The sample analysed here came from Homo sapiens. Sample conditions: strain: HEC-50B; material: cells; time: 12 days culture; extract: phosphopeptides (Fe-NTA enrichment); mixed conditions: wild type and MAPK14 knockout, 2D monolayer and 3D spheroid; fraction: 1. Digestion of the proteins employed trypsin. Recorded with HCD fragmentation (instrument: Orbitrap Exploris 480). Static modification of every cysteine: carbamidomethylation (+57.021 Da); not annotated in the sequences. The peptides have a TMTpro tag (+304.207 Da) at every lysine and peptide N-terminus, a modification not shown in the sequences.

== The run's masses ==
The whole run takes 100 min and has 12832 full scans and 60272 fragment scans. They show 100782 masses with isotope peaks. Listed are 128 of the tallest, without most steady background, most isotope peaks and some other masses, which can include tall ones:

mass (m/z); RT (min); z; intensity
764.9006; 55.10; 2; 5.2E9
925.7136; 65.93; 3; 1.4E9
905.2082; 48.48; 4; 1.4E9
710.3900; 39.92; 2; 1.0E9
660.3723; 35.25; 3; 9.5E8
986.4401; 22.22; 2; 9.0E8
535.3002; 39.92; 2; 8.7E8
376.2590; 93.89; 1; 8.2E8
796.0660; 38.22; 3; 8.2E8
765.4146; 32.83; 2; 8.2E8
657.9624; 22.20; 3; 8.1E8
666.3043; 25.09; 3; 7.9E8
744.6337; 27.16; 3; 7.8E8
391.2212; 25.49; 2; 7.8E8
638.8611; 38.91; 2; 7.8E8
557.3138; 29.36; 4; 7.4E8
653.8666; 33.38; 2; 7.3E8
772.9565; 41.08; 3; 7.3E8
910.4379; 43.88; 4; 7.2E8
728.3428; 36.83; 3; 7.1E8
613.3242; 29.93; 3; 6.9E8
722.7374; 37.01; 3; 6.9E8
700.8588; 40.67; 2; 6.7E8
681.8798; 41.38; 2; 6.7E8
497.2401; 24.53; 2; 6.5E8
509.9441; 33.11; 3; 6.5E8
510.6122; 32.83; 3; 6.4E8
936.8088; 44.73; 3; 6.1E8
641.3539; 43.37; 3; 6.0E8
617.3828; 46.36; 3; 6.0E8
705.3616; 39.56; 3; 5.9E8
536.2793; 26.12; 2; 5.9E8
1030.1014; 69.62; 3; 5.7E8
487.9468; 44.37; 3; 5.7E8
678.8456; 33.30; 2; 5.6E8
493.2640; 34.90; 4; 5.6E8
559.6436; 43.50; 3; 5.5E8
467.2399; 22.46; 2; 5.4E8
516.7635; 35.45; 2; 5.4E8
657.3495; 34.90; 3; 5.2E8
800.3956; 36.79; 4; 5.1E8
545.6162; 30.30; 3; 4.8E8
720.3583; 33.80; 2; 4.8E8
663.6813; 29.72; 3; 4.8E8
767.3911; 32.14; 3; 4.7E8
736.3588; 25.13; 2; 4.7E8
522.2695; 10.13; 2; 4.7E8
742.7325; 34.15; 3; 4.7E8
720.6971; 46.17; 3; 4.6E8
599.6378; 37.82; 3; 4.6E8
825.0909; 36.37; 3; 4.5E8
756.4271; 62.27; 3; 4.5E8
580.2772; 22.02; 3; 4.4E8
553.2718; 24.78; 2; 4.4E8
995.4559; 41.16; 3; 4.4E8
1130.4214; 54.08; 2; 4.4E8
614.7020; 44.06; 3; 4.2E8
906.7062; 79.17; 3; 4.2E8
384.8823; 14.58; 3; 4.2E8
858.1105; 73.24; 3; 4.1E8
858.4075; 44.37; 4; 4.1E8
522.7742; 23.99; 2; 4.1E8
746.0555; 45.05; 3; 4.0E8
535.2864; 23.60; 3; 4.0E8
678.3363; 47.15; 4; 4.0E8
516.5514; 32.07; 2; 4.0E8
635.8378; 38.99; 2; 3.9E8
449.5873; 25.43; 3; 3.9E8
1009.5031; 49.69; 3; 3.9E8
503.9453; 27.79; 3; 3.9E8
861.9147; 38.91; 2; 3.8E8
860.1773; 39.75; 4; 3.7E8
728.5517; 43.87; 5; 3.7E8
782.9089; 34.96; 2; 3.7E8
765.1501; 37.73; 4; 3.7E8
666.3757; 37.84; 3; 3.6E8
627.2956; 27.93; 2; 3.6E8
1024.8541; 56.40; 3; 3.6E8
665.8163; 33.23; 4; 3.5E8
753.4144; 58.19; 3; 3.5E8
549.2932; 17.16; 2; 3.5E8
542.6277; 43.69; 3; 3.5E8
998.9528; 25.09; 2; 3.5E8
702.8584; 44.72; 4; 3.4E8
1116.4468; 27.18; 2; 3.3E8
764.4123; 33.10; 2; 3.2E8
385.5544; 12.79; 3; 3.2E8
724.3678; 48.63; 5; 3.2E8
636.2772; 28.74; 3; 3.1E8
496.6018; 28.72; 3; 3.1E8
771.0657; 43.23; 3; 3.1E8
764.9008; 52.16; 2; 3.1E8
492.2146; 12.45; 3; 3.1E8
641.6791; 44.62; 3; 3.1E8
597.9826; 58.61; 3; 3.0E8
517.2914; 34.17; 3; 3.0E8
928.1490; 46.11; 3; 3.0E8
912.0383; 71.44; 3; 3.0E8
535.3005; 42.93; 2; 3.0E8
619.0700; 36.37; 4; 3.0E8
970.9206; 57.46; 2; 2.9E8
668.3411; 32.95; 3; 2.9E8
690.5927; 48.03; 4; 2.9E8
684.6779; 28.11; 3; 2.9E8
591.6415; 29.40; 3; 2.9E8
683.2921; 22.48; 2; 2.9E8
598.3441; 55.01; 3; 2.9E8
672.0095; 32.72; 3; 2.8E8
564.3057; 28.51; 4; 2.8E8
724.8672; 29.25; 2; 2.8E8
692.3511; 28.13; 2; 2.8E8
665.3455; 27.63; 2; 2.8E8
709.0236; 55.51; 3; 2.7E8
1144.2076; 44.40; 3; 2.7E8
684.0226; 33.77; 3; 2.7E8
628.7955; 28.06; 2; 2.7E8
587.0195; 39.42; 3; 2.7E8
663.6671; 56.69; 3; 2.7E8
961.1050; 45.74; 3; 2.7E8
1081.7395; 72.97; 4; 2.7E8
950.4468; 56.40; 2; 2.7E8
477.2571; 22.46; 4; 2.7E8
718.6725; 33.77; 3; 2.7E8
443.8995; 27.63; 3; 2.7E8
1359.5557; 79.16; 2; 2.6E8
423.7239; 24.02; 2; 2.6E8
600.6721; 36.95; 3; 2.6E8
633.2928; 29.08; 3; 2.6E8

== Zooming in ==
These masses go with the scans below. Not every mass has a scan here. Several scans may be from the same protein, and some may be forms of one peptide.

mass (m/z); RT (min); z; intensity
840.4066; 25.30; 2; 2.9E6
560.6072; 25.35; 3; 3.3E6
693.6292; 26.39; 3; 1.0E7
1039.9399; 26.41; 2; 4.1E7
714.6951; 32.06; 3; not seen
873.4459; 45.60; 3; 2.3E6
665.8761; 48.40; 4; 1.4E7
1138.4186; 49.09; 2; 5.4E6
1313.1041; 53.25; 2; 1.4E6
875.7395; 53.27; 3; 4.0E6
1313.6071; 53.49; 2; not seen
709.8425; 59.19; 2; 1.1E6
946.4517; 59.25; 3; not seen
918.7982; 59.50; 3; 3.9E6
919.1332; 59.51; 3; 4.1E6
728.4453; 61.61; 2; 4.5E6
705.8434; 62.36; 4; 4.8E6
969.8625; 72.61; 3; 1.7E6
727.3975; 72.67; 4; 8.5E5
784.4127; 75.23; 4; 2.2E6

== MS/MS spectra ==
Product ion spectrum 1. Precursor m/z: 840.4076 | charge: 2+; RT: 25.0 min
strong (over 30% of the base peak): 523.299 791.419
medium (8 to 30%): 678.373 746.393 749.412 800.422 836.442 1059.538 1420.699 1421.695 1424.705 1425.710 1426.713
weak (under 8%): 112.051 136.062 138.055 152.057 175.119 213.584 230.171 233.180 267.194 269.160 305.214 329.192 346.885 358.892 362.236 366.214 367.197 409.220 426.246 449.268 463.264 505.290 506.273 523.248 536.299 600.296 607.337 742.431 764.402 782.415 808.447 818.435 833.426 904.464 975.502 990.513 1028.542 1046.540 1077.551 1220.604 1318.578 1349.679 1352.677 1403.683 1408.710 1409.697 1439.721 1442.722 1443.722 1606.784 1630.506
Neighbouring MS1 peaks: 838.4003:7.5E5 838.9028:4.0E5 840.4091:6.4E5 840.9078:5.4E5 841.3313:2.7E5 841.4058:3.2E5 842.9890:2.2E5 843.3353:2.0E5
Peptide call: GSSAAASPGS(+79.97)PPPGR
Confidence: 99%
From: Serine/threonine-protein kinase 32C (STK32C, Q86UX6)
Interpreted peaks: 523.299: y5, 791.419: precursor-H3PO4++, 1059.538: b10-H3PO4, 836.442: b7, 749.412: b6, 678.373: b5, 746.393: y8-H3PO4, 607.337: b4, 506.273: y5-NH3, 426.246: y4, 175.119: y1, 536.299: b3, 305.214: cleaved tag, 409.220: y4-NH3, 808.447: a7, 833.426: y9-H3PO4, 449.268: b2, 329.192: y3, 818.435: b7-H2O, 904.464: y10-H3PO4, 990.513: b9, 362.236: b1, 1220.604: y14-H3PO4, 975.502: y11-H3PO4, 1046.540: y12-H3PO4, 1318.578: y14

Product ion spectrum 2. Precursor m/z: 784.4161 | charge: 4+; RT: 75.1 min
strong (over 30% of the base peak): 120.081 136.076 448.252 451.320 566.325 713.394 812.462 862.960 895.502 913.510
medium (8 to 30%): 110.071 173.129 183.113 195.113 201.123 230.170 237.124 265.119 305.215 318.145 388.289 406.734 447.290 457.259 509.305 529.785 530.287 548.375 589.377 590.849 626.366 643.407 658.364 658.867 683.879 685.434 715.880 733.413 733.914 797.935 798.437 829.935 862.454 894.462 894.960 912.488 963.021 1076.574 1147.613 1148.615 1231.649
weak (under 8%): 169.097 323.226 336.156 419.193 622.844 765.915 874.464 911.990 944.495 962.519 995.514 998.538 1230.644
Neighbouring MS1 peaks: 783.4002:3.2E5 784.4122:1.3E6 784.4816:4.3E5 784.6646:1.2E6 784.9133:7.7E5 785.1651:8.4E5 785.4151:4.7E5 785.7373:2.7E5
Peptide call: GFGFVTYATVEEVDAAM(+15.99)NARPHK
Confidence: 90%
From: Heterogeneous nuclear ribonucleoprotein A1 (HNRNPA1, P09651) (or a close relative)
Interpreted peaks: 713.394: b4, 136.076: imm Y, 812.462: b5, 913.510: b6, 895.502: b6-H2O, 566.325: b3, 120.081: imm F, 451.320: y1, 862.960: y13-CH4SO++ 13C, 683.879: y10-CH4SO++, 862.454: y13-CH4SO++, 798.437: y12-CH4SO++ 13C, 110.071: imm H, 894.960: y13++ 13C, 715.880: y10++, 626.366: y9-CH4SO++, 797.935: y12-CH4SO++, 685.434: y3, 183.113: int(VT-H2O), 201.123: int(VT), 318.145: int(TYA-H2O), 265.119: int(TY), 894.462: y13++, 658.867: y9++ 13C, 305.215: cleaved tag, 1148.615: b8 13C, 173.129: int(VT-CO), 829.935: y12++, 658.364: y9++, 237.124: int(TY-CO), 590.849: y8-CH4SO++, 1231.649: b9-H2O 13C, 1076.574: b7, 1147.613: b8, 509.305: b2, 336.156: int(TYA), 622.844: y8++, 1230.644: b9-H2O

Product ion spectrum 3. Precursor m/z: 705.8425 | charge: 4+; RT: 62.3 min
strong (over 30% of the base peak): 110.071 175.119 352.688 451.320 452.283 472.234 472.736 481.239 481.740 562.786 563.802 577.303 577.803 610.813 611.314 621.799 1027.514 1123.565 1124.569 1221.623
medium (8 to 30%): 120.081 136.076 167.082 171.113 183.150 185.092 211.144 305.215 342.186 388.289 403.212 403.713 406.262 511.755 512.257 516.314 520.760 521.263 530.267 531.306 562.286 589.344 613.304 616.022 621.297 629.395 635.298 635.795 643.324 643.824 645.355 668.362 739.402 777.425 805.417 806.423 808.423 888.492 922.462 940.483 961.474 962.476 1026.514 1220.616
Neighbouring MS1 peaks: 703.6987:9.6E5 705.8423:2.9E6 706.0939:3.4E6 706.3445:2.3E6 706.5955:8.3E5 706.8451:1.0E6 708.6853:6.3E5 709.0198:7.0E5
Peptide call: FHDTSS(+79.97)PLMVTPPSAEAHWAVR
Confidence: 70%
Alternative assignments: FHDTS(+79.97)SPLMVTPPSAEAHWAVR (30%)
From: Epidermal growth factor receptor substrate 15-like 1 (EPS15L1, Q9UBC2)
Interpreted peaks, assuming the first: 110.071: imm H, 352.688: b3++, 610.813: y11++, 175.119: y1, 1123.565: y10, 452.283: b1, 481.239: b6-H3PO4++, 562.286: y10++, 531.306: y4, 1220.616: y11, 739.402: y6, 668.362: y5, 305.215: cleaved tag, 403.212: b4++, 805.417: b4, 961.474: b6-H3PO4, 922.462: y8-NH3, 1026.514: y9, 120.081: imm F, 635.298: b8++, 589.344: b2, 777.425: a4, 342.186: int(PLM)

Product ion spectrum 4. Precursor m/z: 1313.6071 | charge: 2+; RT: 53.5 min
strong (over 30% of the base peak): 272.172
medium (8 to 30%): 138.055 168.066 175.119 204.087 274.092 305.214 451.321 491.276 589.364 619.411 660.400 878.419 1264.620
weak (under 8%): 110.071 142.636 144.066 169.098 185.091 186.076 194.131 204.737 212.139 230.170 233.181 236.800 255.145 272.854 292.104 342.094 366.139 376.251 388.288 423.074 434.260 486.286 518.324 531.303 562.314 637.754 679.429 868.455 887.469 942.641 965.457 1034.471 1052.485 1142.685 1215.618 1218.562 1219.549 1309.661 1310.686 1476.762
Peptide call: ADGGTGDSSPS(+79.97)PGSSLPSPLSDPR via the M+1 peak
Confidence: 80%
From: Protein bicaudal D homolog 2 (BICD2, Q8TD16), if the peptide is right
Interpreted peaks: 272.172: y2, 491.276: b2, 175.119: y1, 305.214: cleaved tag, 878.419: b7, 376.251: b1, 965.457: b8, 1218.562: b11-H3PO4, 868.455: y8, 1034.471: b9-H2O, 1052.485: b9, 255.145: y2-NH3, 1309.661: y13, 185.091: int(SP)

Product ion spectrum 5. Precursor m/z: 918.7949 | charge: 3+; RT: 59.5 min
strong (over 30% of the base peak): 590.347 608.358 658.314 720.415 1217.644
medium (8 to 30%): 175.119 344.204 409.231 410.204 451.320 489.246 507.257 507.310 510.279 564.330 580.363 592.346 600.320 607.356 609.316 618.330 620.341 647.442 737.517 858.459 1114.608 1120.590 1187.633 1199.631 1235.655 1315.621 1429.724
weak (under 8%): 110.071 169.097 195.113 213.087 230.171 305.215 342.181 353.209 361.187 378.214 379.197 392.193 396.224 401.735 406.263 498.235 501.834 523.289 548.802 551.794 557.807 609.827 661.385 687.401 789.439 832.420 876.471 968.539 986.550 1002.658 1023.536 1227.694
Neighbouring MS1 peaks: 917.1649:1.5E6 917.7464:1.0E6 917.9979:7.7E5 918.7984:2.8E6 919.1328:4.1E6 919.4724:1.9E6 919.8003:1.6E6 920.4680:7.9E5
Peptide call: TTTPPPSQIPDPPFSS(+79.97)PITPHR
Confidence: 98%
From: Neurobeachin-like protein 1 (NBEAL1, Q6ZS30)
Interpreted peaks: 608.358: b3, 1217.644: y11-H3PO4, 720.415: y6, 590.347: b3-H2O, 658.314: y11++, 409.231: y3, 507.257: int(PPPSQ), 1315.621: y11, 1114.608: b8, 1429.724: y13-H3PO4, 507.310: b2, 620.341: int(PPPSQI), 580.363: a3, 510.279: y4, 1120.590: y10-H3PO4, 175.119: y1, 410.204: int(PPSQ), 213.087: int(PD), 406.263: b1, 195.113: int(PP), 876.471: y8-H3PO4, 1227.694: b9, 789.439: y7-H3PO4, 986.550: b7, 968.539: b7-H2O, 687.401: b4-H2O, 305.215: cleaved tag, 342.181: int(PPF), 1023.536: y9-H3PO4, 523.289: int(PPSQI), 379.197: int(PPPS), 110.071: imm H

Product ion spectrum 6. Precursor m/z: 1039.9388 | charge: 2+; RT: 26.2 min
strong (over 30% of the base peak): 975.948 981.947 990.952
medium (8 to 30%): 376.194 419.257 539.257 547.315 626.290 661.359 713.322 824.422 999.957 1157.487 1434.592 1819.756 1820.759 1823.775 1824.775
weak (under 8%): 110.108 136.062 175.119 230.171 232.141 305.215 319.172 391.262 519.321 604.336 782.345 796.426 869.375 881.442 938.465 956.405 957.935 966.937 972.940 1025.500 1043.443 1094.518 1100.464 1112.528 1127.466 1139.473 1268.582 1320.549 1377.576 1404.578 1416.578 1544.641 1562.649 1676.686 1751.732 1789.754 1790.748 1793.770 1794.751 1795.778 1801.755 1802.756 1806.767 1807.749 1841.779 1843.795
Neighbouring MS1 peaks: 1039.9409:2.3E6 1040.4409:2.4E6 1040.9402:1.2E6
Peptide call: NQGGYGGSSSS(+79.97)SSYGSGR
Confidence: 90%
From: Heterogeneous nuclear ribonucleoprotein A1 (HNRNPA1, P09651) (or a close relative)
Interpreted peaks: 990.952: precursor-H3PO4++, 419.257: b1, 713.322: y7, 547.315: b2, 824.422: b5, 1157.487: y13-H3PO4, 626.290: y6, 661.359: b4, 376.194: y4, 539.257: y5, 1434.592: y16-H3PO4, 175.119: y1, 796.426: a5, 604.336: b3, 1112.528: b9, 782.345: y8-H3PO4, 881.442: b6, 305.215: cleaved tag, 1562.649: y17-H3PO4, 1025.500: b8, 232.141: y2, 938.465: b7, 1377.576: y15-H3PO4, 519.321: a2, 956.405: y10-H3PO4, 869.375: y9-H3PO4, 391.262: a1, 319.172: y3, 1094.518: b9-H2O, 1100.464: y12-H3PO4, 1268.582: b11-H3PO4, 1320.549: y14-H3PO4, 1043.443: y11-H3PO4

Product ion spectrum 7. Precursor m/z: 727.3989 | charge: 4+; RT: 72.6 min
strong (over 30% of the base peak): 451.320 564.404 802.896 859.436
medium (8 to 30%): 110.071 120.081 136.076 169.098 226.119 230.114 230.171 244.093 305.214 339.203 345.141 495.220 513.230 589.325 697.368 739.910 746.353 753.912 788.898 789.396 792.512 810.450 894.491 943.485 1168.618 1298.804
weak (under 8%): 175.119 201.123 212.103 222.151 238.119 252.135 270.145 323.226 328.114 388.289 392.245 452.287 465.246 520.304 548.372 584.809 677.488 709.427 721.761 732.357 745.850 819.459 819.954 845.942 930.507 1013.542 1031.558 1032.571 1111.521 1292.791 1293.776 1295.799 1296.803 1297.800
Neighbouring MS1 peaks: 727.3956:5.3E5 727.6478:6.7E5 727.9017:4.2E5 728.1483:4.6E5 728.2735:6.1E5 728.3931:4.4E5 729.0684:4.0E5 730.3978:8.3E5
Peptide call: SQS(+79.97)PLMTHPQILPATQDILK
Confidence: 99%
From: Histone-lysine N-methyltransferase MECOM (MECOM, Q03112)
Interpreted peaks: 451.320: y1, 564.404: y2, 859.436: b12++, 802.896: b11++, 589.325: b3-H3PO4, 810.450: b12-H3PO4++, 110.071: imm H, 746.353: b10++, 753.912: b11-H3PO4++, 513.230: int(PATQD), 792.512: y4, 226.119: int(PQ), 244.093: int(QD), 697.368: b10-H3PO4++, 339.203: int(PQI), 345.141: int(TQD), 169.098: int(PA), 1168.618: b8-H3PO4, 305.214: cleaved tag, 894.491: b14-H3PO4++, 943.485: b14++, 230.114: int(TQ), 452.287: int(PQIL), 252.135: int(PAT-H2O), 270.145: int(PAT), 584.809: b8-H3PO4++, 677.488: y3, 520.304: b2, 1032.571: b7-H3PO4 13C, 392.245: b1, 212.103: int(TQ-H2O), 930.507: b6-H3PO4, 1031.558: b7-H3PO4, 1111.521: b7-H2O

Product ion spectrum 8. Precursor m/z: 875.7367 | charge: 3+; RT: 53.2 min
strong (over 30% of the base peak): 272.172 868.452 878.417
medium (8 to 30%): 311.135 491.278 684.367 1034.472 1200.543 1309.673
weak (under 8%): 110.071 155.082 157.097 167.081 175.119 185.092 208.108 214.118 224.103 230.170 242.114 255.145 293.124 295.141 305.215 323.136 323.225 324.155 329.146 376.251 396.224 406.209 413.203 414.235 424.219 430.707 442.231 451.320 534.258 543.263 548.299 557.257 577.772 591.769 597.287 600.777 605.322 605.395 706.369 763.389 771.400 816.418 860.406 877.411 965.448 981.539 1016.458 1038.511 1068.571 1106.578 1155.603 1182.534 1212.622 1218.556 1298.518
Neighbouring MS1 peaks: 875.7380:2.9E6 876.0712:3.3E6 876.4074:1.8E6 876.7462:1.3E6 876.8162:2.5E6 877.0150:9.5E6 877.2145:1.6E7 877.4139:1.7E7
Peptide call: ADGGTGDSS(+79.97)PSPGSSLPSPLSDPR
Confidence: 85%
Alternative assignments: ADGGTGDSSPS(+79.97)PGSSLPSPLSDPR (10%)
From: Protein bicaudal D homolog 2 (BICD2, Q8TD16)
Interpreted peaks, assuming the first: 272.172: y2, 868.452: y8, 878.417: b7, 1034.472: b9-H3PO4, 491.278: b2, 1309.673: y13, 684.367: y6, 175.119: y1, 706.369: b5, 413.203: int(PLSD), 242.114: int(SPG), 605.322: b4, 597.287: int(PSPLSD), 1068.571: y10, 155.082: int(PG), 376.251: b1, 763.389: b6, 1298.518: b11-H2O, 305.215: cleaved tag, 157.097: int(PS-CO), 981.539: y9, 167.081: int(PS-H2O), 1212.622: y12, 1155.603: y11, 771.400: y7, 329.146: int(SPGS), 255.145: y2-NH3, 965.448: b8, 185.092: int(PS), 224.103: int(SPG-H2O), 442.231: int(PGSSL), 548.299: b3, 860.406: b7-H2O, 1218.556: b11-H3PO4

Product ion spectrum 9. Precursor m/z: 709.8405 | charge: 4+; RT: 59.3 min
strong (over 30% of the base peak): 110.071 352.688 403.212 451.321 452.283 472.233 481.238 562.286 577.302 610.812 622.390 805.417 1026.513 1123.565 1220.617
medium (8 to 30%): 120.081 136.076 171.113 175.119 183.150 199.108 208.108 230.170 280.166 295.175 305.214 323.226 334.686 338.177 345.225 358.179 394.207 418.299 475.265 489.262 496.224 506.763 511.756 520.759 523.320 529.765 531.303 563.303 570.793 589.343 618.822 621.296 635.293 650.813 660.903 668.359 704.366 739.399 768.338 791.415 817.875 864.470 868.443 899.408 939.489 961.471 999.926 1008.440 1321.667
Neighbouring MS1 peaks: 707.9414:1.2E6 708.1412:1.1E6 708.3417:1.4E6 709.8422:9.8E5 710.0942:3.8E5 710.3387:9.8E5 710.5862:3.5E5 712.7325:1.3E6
Peptide call: FHDTSS(+79.97)PLM(+15.99)VTPPSAEAHWAVR
Confidence: 80%
Alternative assignments: FHDTS(+79.97)SPLM(+15.99)VTPPSAEAHWAVR (15%)
From: Epidermal growth factor receptor substrate 15-like 1 (EPS15L1, Q9UBC2)
Interpreted peaks, assuming the first: 610.812: y11++, 110.071: imm H, 1220.617: y11, 1123.565: y10, 352.688: b3++, 562.286: y10++, 403.212: b4++, 481.238: b6-H3PO4++, 805.417: b4, 1026.513: y9, 452.283: b1, 175.119: y1, 531.303: y4, 120.081: imm F, 704.366: b3, 739.399: y6, 668.359: y5, 635.293: b8++, 961.471: b6-H3PO4, 868.443: y7, 305.214: cleaved tag, 295.175: b2++, 345.225: y3, 939.489: y8, 589.343: b2, 529.765: b7-H3PO4++, 171.113: int(AV), 199.108: int(TP), 394.207: b4-H2O++, 358.179: int(PLM(+15.99)), 334.686: y5++, 1321.667: y12

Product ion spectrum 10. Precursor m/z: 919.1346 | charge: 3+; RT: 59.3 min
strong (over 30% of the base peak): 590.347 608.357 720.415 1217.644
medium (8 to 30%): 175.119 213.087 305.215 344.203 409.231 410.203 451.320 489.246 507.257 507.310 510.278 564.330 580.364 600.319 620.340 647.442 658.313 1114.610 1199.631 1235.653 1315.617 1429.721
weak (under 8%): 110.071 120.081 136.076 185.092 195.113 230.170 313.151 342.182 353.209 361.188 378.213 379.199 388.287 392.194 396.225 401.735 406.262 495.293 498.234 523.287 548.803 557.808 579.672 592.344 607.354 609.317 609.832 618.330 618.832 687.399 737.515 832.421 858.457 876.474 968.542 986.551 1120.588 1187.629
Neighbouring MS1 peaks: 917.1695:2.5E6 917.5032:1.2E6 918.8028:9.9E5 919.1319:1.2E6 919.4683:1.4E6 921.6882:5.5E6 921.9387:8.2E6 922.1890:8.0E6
Peptide call: TTTPPPSQIPDPPFSS(+79.97)PITPHR via the M+1 peak
Confidence: 85%
Alternative assignments: TTTPPPSQIPDPPFS(+79.97)SPITPHR via the M+1 peak (10%)
From: Neurobeachin-like protein 1 (NBEAL1, Q6ZS30)
Interpreted peaks, assuming the first: 608.357: b3, 1217.644: y11-H3PO4, 720.415: y6, 590.347: b3-H2O, 658.313: y11++, 507.257: int(PPPSQ), 409.231: y3, 580.364: a3, 620.340: int(PPPSQI), 507.310: b2, 1315.617: y11, 1429.721: y13-H3PO4, 1114.610: b8, 510.278: y4, 175.119: y1, 410.203: int(PPSQ), 213.087: int(PD), 305.215: cleaved tag, 1120.588: y10-H3PO4, 406.262: b1, 195.113: int(PP), 876.474: y8-H3PO4, 968.542: b7-H2O, 120.081: imm F, 110.071: imm H, 687.399: b4-H2O, 185.092: int(PS), 986.551: b7, 379.199: int(PPPS), 313.151: int(PSQ), 342.182: int(PPF), 523.287: int(PPSQI)

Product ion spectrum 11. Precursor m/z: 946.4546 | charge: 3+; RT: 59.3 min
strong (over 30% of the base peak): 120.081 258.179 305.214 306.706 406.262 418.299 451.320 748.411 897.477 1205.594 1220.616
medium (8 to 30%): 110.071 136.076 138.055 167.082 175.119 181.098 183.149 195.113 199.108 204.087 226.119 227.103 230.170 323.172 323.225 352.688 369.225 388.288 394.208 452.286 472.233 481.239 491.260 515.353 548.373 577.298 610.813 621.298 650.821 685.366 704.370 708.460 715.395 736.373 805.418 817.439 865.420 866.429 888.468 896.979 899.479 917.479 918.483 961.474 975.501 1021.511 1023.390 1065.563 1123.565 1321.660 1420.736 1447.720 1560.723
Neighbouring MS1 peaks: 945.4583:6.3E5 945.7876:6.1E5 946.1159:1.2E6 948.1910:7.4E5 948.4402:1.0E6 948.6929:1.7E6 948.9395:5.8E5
Peptide call: FHDTSS(+79.97)PLM(+15.99)VTPPSAEAHWAVR via the M+1 peak
Confidence: 55%
Alternative assignments: FHDTS(+79.97)SPLM(+15.99)VTPPSAEAHWAVR via the M+1 peak (25%); FHDT(+79.97)SSPLM(+15.99)VTPPSAEAHWAVR via the M+1 peak (5%)
From: Epidermal growth factor receptor substrate 15-like 1 (EPS15L1, Q9UBC2)
Interpreted peaks, assuming the first: 1220.616: y11, 120.081: imm F, 305.214: cleaved tag, 110.071: imm H, 1123.565: y10, 175.119: y1, 961.474: b6-H3PO4, 805.418: b4, 704.370: b3, 610.813: y11++, 481.239: b6-H3PO4++, 1420.736: y13, 394.208: b4-H2O++, 1321.660: y12, 352.688: b3++, 452.286: b1

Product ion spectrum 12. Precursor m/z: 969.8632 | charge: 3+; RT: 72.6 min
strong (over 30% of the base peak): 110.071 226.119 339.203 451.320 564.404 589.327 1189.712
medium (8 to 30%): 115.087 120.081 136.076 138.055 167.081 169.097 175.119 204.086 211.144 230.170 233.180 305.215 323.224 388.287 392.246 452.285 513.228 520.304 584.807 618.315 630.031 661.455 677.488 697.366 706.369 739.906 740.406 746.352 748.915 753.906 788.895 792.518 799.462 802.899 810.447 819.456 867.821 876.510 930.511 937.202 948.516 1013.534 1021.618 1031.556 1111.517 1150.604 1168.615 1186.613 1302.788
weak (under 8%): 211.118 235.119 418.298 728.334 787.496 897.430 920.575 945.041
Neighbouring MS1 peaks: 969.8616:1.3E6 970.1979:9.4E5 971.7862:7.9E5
Peptide call: SQS(+79.97)PLMTHPQILPATQDILK via the M+1 peak
Confidence: 99%
From: Histone-lysine N-methyltransferase MECOM (MECOM, Q03112)
Interpreted peaks: 451.320: y1, 110.071: imm H, 1189.712: y8, 589.327: b3-H3PO4, 564.404: y2, 226.119: int(PQ), 339.203: int(PQI), 677.488: y3, 305.215: cleaved tag, 746.352: b10++, 697.366: b10-H3PO4++, 1031.556: b7-H3PO4, 799.462: b5-H3PO4, 1168.615: b8-H3PO4, 1111.517: b7-H2O, 792.518: y4, 930.511: b6-H3PO4, 810.447: b12-H3PO4++, 753.906: b11-H3PO4++, 452.285: int(PQIL), 520.304: b2, 1302.788: y9, 584.807: b8-H3PO4++, 513.228: int(PATQD), 169.097: int(PA), 1021.618: y6, 211.144: int(PL), 392.246: b1, 802.899: b11++, 920.575: y5, 235.119: int(HP), 897.430: b5

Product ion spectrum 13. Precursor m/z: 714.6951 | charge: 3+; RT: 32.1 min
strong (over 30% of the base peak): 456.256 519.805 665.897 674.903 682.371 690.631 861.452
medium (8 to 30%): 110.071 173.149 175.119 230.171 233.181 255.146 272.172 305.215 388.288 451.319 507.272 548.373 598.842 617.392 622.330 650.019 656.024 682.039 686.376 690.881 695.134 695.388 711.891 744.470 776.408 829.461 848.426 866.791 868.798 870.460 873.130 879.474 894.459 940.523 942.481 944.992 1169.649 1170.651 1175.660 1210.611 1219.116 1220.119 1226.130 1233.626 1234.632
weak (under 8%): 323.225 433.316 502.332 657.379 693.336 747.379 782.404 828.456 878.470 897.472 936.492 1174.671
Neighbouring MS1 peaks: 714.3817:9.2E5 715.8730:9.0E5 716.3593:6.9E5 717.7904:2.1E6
Peptide call: SDGEAKPEPS(+79.97)PSPR
Confidence: 98%
From: DNA (cytosine-5)-methyltransferase 1 (DNMT1, P26358)
Interpreted peaks: 682.371: precursor-H3PO4+++ 13C, 456.256: y4, 682.039: precursor-H3PO4+++, 622.330: y6-H3PO4, 305.215: cleaved tag, 175.119: y1, 848.426: y8-H3PO4, 272.172: y2, 598.842: b6++, 711.891: b8++, 255.146: y2-NH3, 507.272: b2, 693.336: b4

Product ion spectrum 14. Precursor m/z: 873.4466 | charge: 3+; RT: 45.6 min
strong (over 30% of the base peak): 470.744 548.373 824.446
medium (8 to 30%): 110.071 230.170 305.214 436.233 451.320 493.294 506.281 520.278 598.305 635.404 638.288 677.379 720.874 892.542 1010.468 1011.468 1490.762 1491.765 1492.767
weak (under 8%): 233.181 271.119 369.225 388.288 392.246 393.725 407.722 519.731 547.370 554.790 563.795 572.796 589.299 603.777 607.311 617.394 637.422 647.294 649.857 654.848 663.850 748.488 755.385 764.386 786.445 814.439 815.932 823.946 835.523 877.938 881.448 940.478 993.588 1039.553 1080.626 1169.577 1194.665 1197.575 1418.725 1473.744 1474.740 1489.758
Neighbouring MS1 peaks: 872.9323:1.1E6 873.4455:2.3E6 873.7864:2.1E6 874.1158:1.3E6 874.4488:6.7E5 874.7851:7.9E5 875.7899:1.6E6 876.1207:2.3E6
Peptide call: STPSHGS(+79.97)VSSLNSTGSLSPK
Confidence: 99%
From: Epidermal growth factor receptor substrate 15-like 1 (EPS15L1, Q9UBC2)
Interpreted peaks: 548.373: y2, 470.744: b7-H3PO4++, 451.320: y1, 635.404: y3, 520.278: b8-H3PO4++, 677.379: b4, 110.071: imm H, 892.542: y6, 720.874: b12-H3PO4++, 305.214: cleaved tag, 493.294: b2, 436.233: b6++, 603.777: b9-H2O++, 814.439: b5, 748.488: y4, 607.311: b10-H3PO4++, 647.294: b10-H2O++, 563.795: b9-H3PO4++, 835.523: y5, 1080.626: y8, 1039.553: b8-H3PO4, 993.588: y7, 940.478: b7-H3PO4, 407.722: b5++, 1194.665: y9, 392.246: b1, 764.386: b13-H3PO4++, 663.850: b11-H3PO4++, 519.731: b7++, 786.445: a5, 617.394: y3-H2O

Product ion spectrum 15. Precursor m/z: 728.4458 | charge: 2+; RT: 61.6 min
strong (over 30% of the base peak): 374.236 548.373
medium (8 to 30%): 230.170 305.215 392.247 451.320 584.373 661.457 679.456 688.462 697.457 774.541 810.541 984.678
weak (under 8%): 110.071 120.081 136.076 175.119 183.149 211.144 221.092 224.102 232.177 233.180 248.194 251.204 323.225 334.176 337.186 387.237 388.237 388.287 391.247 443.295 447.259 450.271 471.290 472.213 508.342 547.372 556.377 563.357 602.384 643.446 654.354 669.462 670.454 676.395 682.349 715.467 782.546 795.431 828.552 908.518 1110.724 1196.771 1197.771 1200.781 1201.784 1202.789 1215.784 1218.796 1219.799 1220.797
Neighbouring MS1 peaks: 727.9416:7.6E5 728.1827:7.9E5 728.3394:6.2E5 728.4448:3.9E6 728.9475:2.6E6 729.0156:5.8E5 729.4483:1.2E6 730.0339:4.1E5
Peptide call: S(+79.97)PILLPK
Confidence: 99%
From: Protein bicaudal D homolog 2 (BICD2, Q8TD16)
Interpreted peaks: 548.373: y2, 679.456: precursor-H3PO4++, 810.541: b5-H3PO4, 697.457: b4-H3PO4, 661.457: y3, 584.373: b3-H3PO4, 451.320: y1, 305.215: cleaved tag, 774.541: y4, 984.678: y6, 682.349: b3, 795.431: b4, 654.354: a3, 908.518: b5, 211.144: int(PI), 183.149: int(PI-CO), 471.290: b2-H3PO4, 472.213: b1, 643.446: y3-H2O

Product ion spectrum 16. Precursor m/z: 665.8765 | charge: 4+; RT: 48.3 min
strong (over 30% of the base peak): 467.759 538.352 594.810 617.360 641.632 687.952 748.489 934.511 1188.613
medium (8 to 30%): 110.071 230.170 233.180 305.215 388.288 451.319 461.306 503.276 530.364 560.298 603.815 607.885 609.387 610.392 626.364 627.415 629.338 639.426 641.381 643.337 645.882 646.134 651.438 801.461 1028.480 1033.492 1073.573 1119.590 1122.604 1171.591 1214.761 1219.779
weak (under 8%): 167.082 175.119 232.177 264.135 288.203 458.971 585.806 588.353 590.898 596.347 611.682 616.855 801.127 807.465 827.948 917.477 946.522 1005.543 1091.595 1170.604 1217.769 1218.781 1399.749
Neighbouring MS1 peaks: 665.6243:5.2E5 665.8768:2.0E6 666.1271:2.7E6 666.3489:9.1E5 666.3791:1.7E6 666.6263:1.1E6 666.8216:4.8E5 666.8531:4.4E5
Peptide call: RVGMADANS(+79.97)PPKPLSK
Confidence: 99%
From: DNA (cytosine-5)-methyltransferase 1 (DNMT1, P26358)
Interpreted peaks: 594.810: b9-H3PO4++, 748.489: y4, 687.952: y7++, 467.759: b6++, 641.632: precursor-H3PO4++++ 13C, 1188.613: b9-H3PO4, 934.511: b6, 538.352: y2, 451.319: y1, 305.215: cleaved tag, 1119.590: b8, 641.381: precursor-H3PO4++++, 639.426: y6++, 627.415: int(PPK), 643.337: b10-H3PO4++, 560.298: b8++, 503.276: b7++, 530.364: int(PK), 651.438: y3, 917.477: b6-NH3, 458.971: y7+++, 590.898: y5++, 1005.543: b7, 1091.595: a8

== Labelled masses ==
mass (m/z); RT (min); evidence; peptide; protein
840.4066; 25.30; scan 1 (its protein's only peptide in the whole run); GSSAAASPGS(+79.97)PPPGR; STK32C (rests on one peptide)
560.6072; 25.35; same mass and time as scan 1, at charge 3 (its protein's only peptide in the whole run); GSSAAASPGS(+79.97)PPPGR; STK32C (rests on one peptide)
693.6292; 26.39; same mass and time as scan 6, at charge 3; NQGGYGGSSSS(+79.97)SSYGSGR; HNRNPA1 (or a close relative)
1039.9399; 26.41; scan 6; NQGGYGGSSSS(+79.97)SSYGSGR; HNRNPA1 (or a close relative)
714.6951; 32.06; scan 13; SDGEAKPEPS(+79.97)PSPR; DNMT1
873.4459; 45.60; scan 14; STPSHGS(+79.97)VSSLNSTGSLSPK; EPS15L1
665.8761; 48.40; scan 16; RVGMADANS(+79.97)PPKPLSK; DNMT1
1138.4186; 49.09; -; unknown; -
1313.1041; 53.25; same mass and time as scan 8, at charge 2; ADGGTGDSS(+79.97)PSPGSSLPSPLSDPR (site uncertain); BICD2
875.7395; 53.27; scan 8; ADGGTGDSS(+79.97)PSPGSSLPSPLSDPR (site uncertain); BICD2
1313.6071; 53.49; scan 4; ADGGTGDSSPS(+79.97)PGSSLPSPLSDPR via the M+1 peak (uncertain); BICD2, if the peptide is right
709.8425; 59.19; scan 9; FHDTSS(+79.97)PLM(+15.99)VTPPSAEAHWAVR (site uncertain); EPS15L1
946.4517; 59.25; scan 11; FHDTSS(+79.97)PLM(+15.99)VTPPSAEAHWAVR via the M+1 peak (site uncertain); EPS15L1
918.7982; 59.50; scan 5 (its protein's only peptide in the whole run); TTTPPPSQIPDPPFSS(+79.97)PITPHR; NBEAL1 (rests on one peptide)
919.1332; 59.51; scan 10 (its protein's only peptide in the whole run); TTTPPPSQIPDPPFSS(+79.97)PITPHR via the M+1 peak (site uncertain); NBEAL1 (rests on one peptide)
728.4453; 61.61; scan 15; S(+79.97)PILLPK; BICD2
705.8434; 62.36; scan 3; FHDTSS(+79.97)PLMVTPPSAEAHWAVR (site uncertain); EPS15L1
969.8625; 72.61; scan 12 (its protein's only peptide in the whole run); SQS(+79.97)PLMTHPQILPATQDILK via the M+1 peak; MECOM (rests on one peptide)
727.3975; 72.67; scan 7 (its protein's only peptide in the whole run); SQS(+79.97)PLMTHPQILPATQDILK; MECOM (rests on one peptide)
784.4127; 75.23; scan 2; GFGFVTYATVEEVDAAM(+15.99)NARPHK; HNRNPA1 (or a close relative)

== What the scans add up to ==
- Scans 2 and 6: 2 peptides of Heterogeneous nuclear ribonucleoprotein A1 (HNRNPA1, P09651). These scans cover residues 56-78 and 353-370 of its 372 residues. Each could also come from a close relative.
- Scans 3, 9, 11 and 14: 2 peptides of Epidermal growth factor receptor substrate 15-like 1 (EPS15L1, Q9UBC2). These scans cover residues 103-124 and 238-257 of its 864 residues.
- Scans 8 and 15: 2 peptides of Protein bicaudal D homolog 2 (BICD2, Q8TD16). These scans cover residues 582-588 and 598-621 of its 824 residues. Scan 4 may belong here too.
- Scans 13 and 16: 2 peptides of DNA (cytosine-5)-methyltransferase 1 (DNMT1, P26358). These scans cover residues 119-134 and 143-156 of its 1616 residues.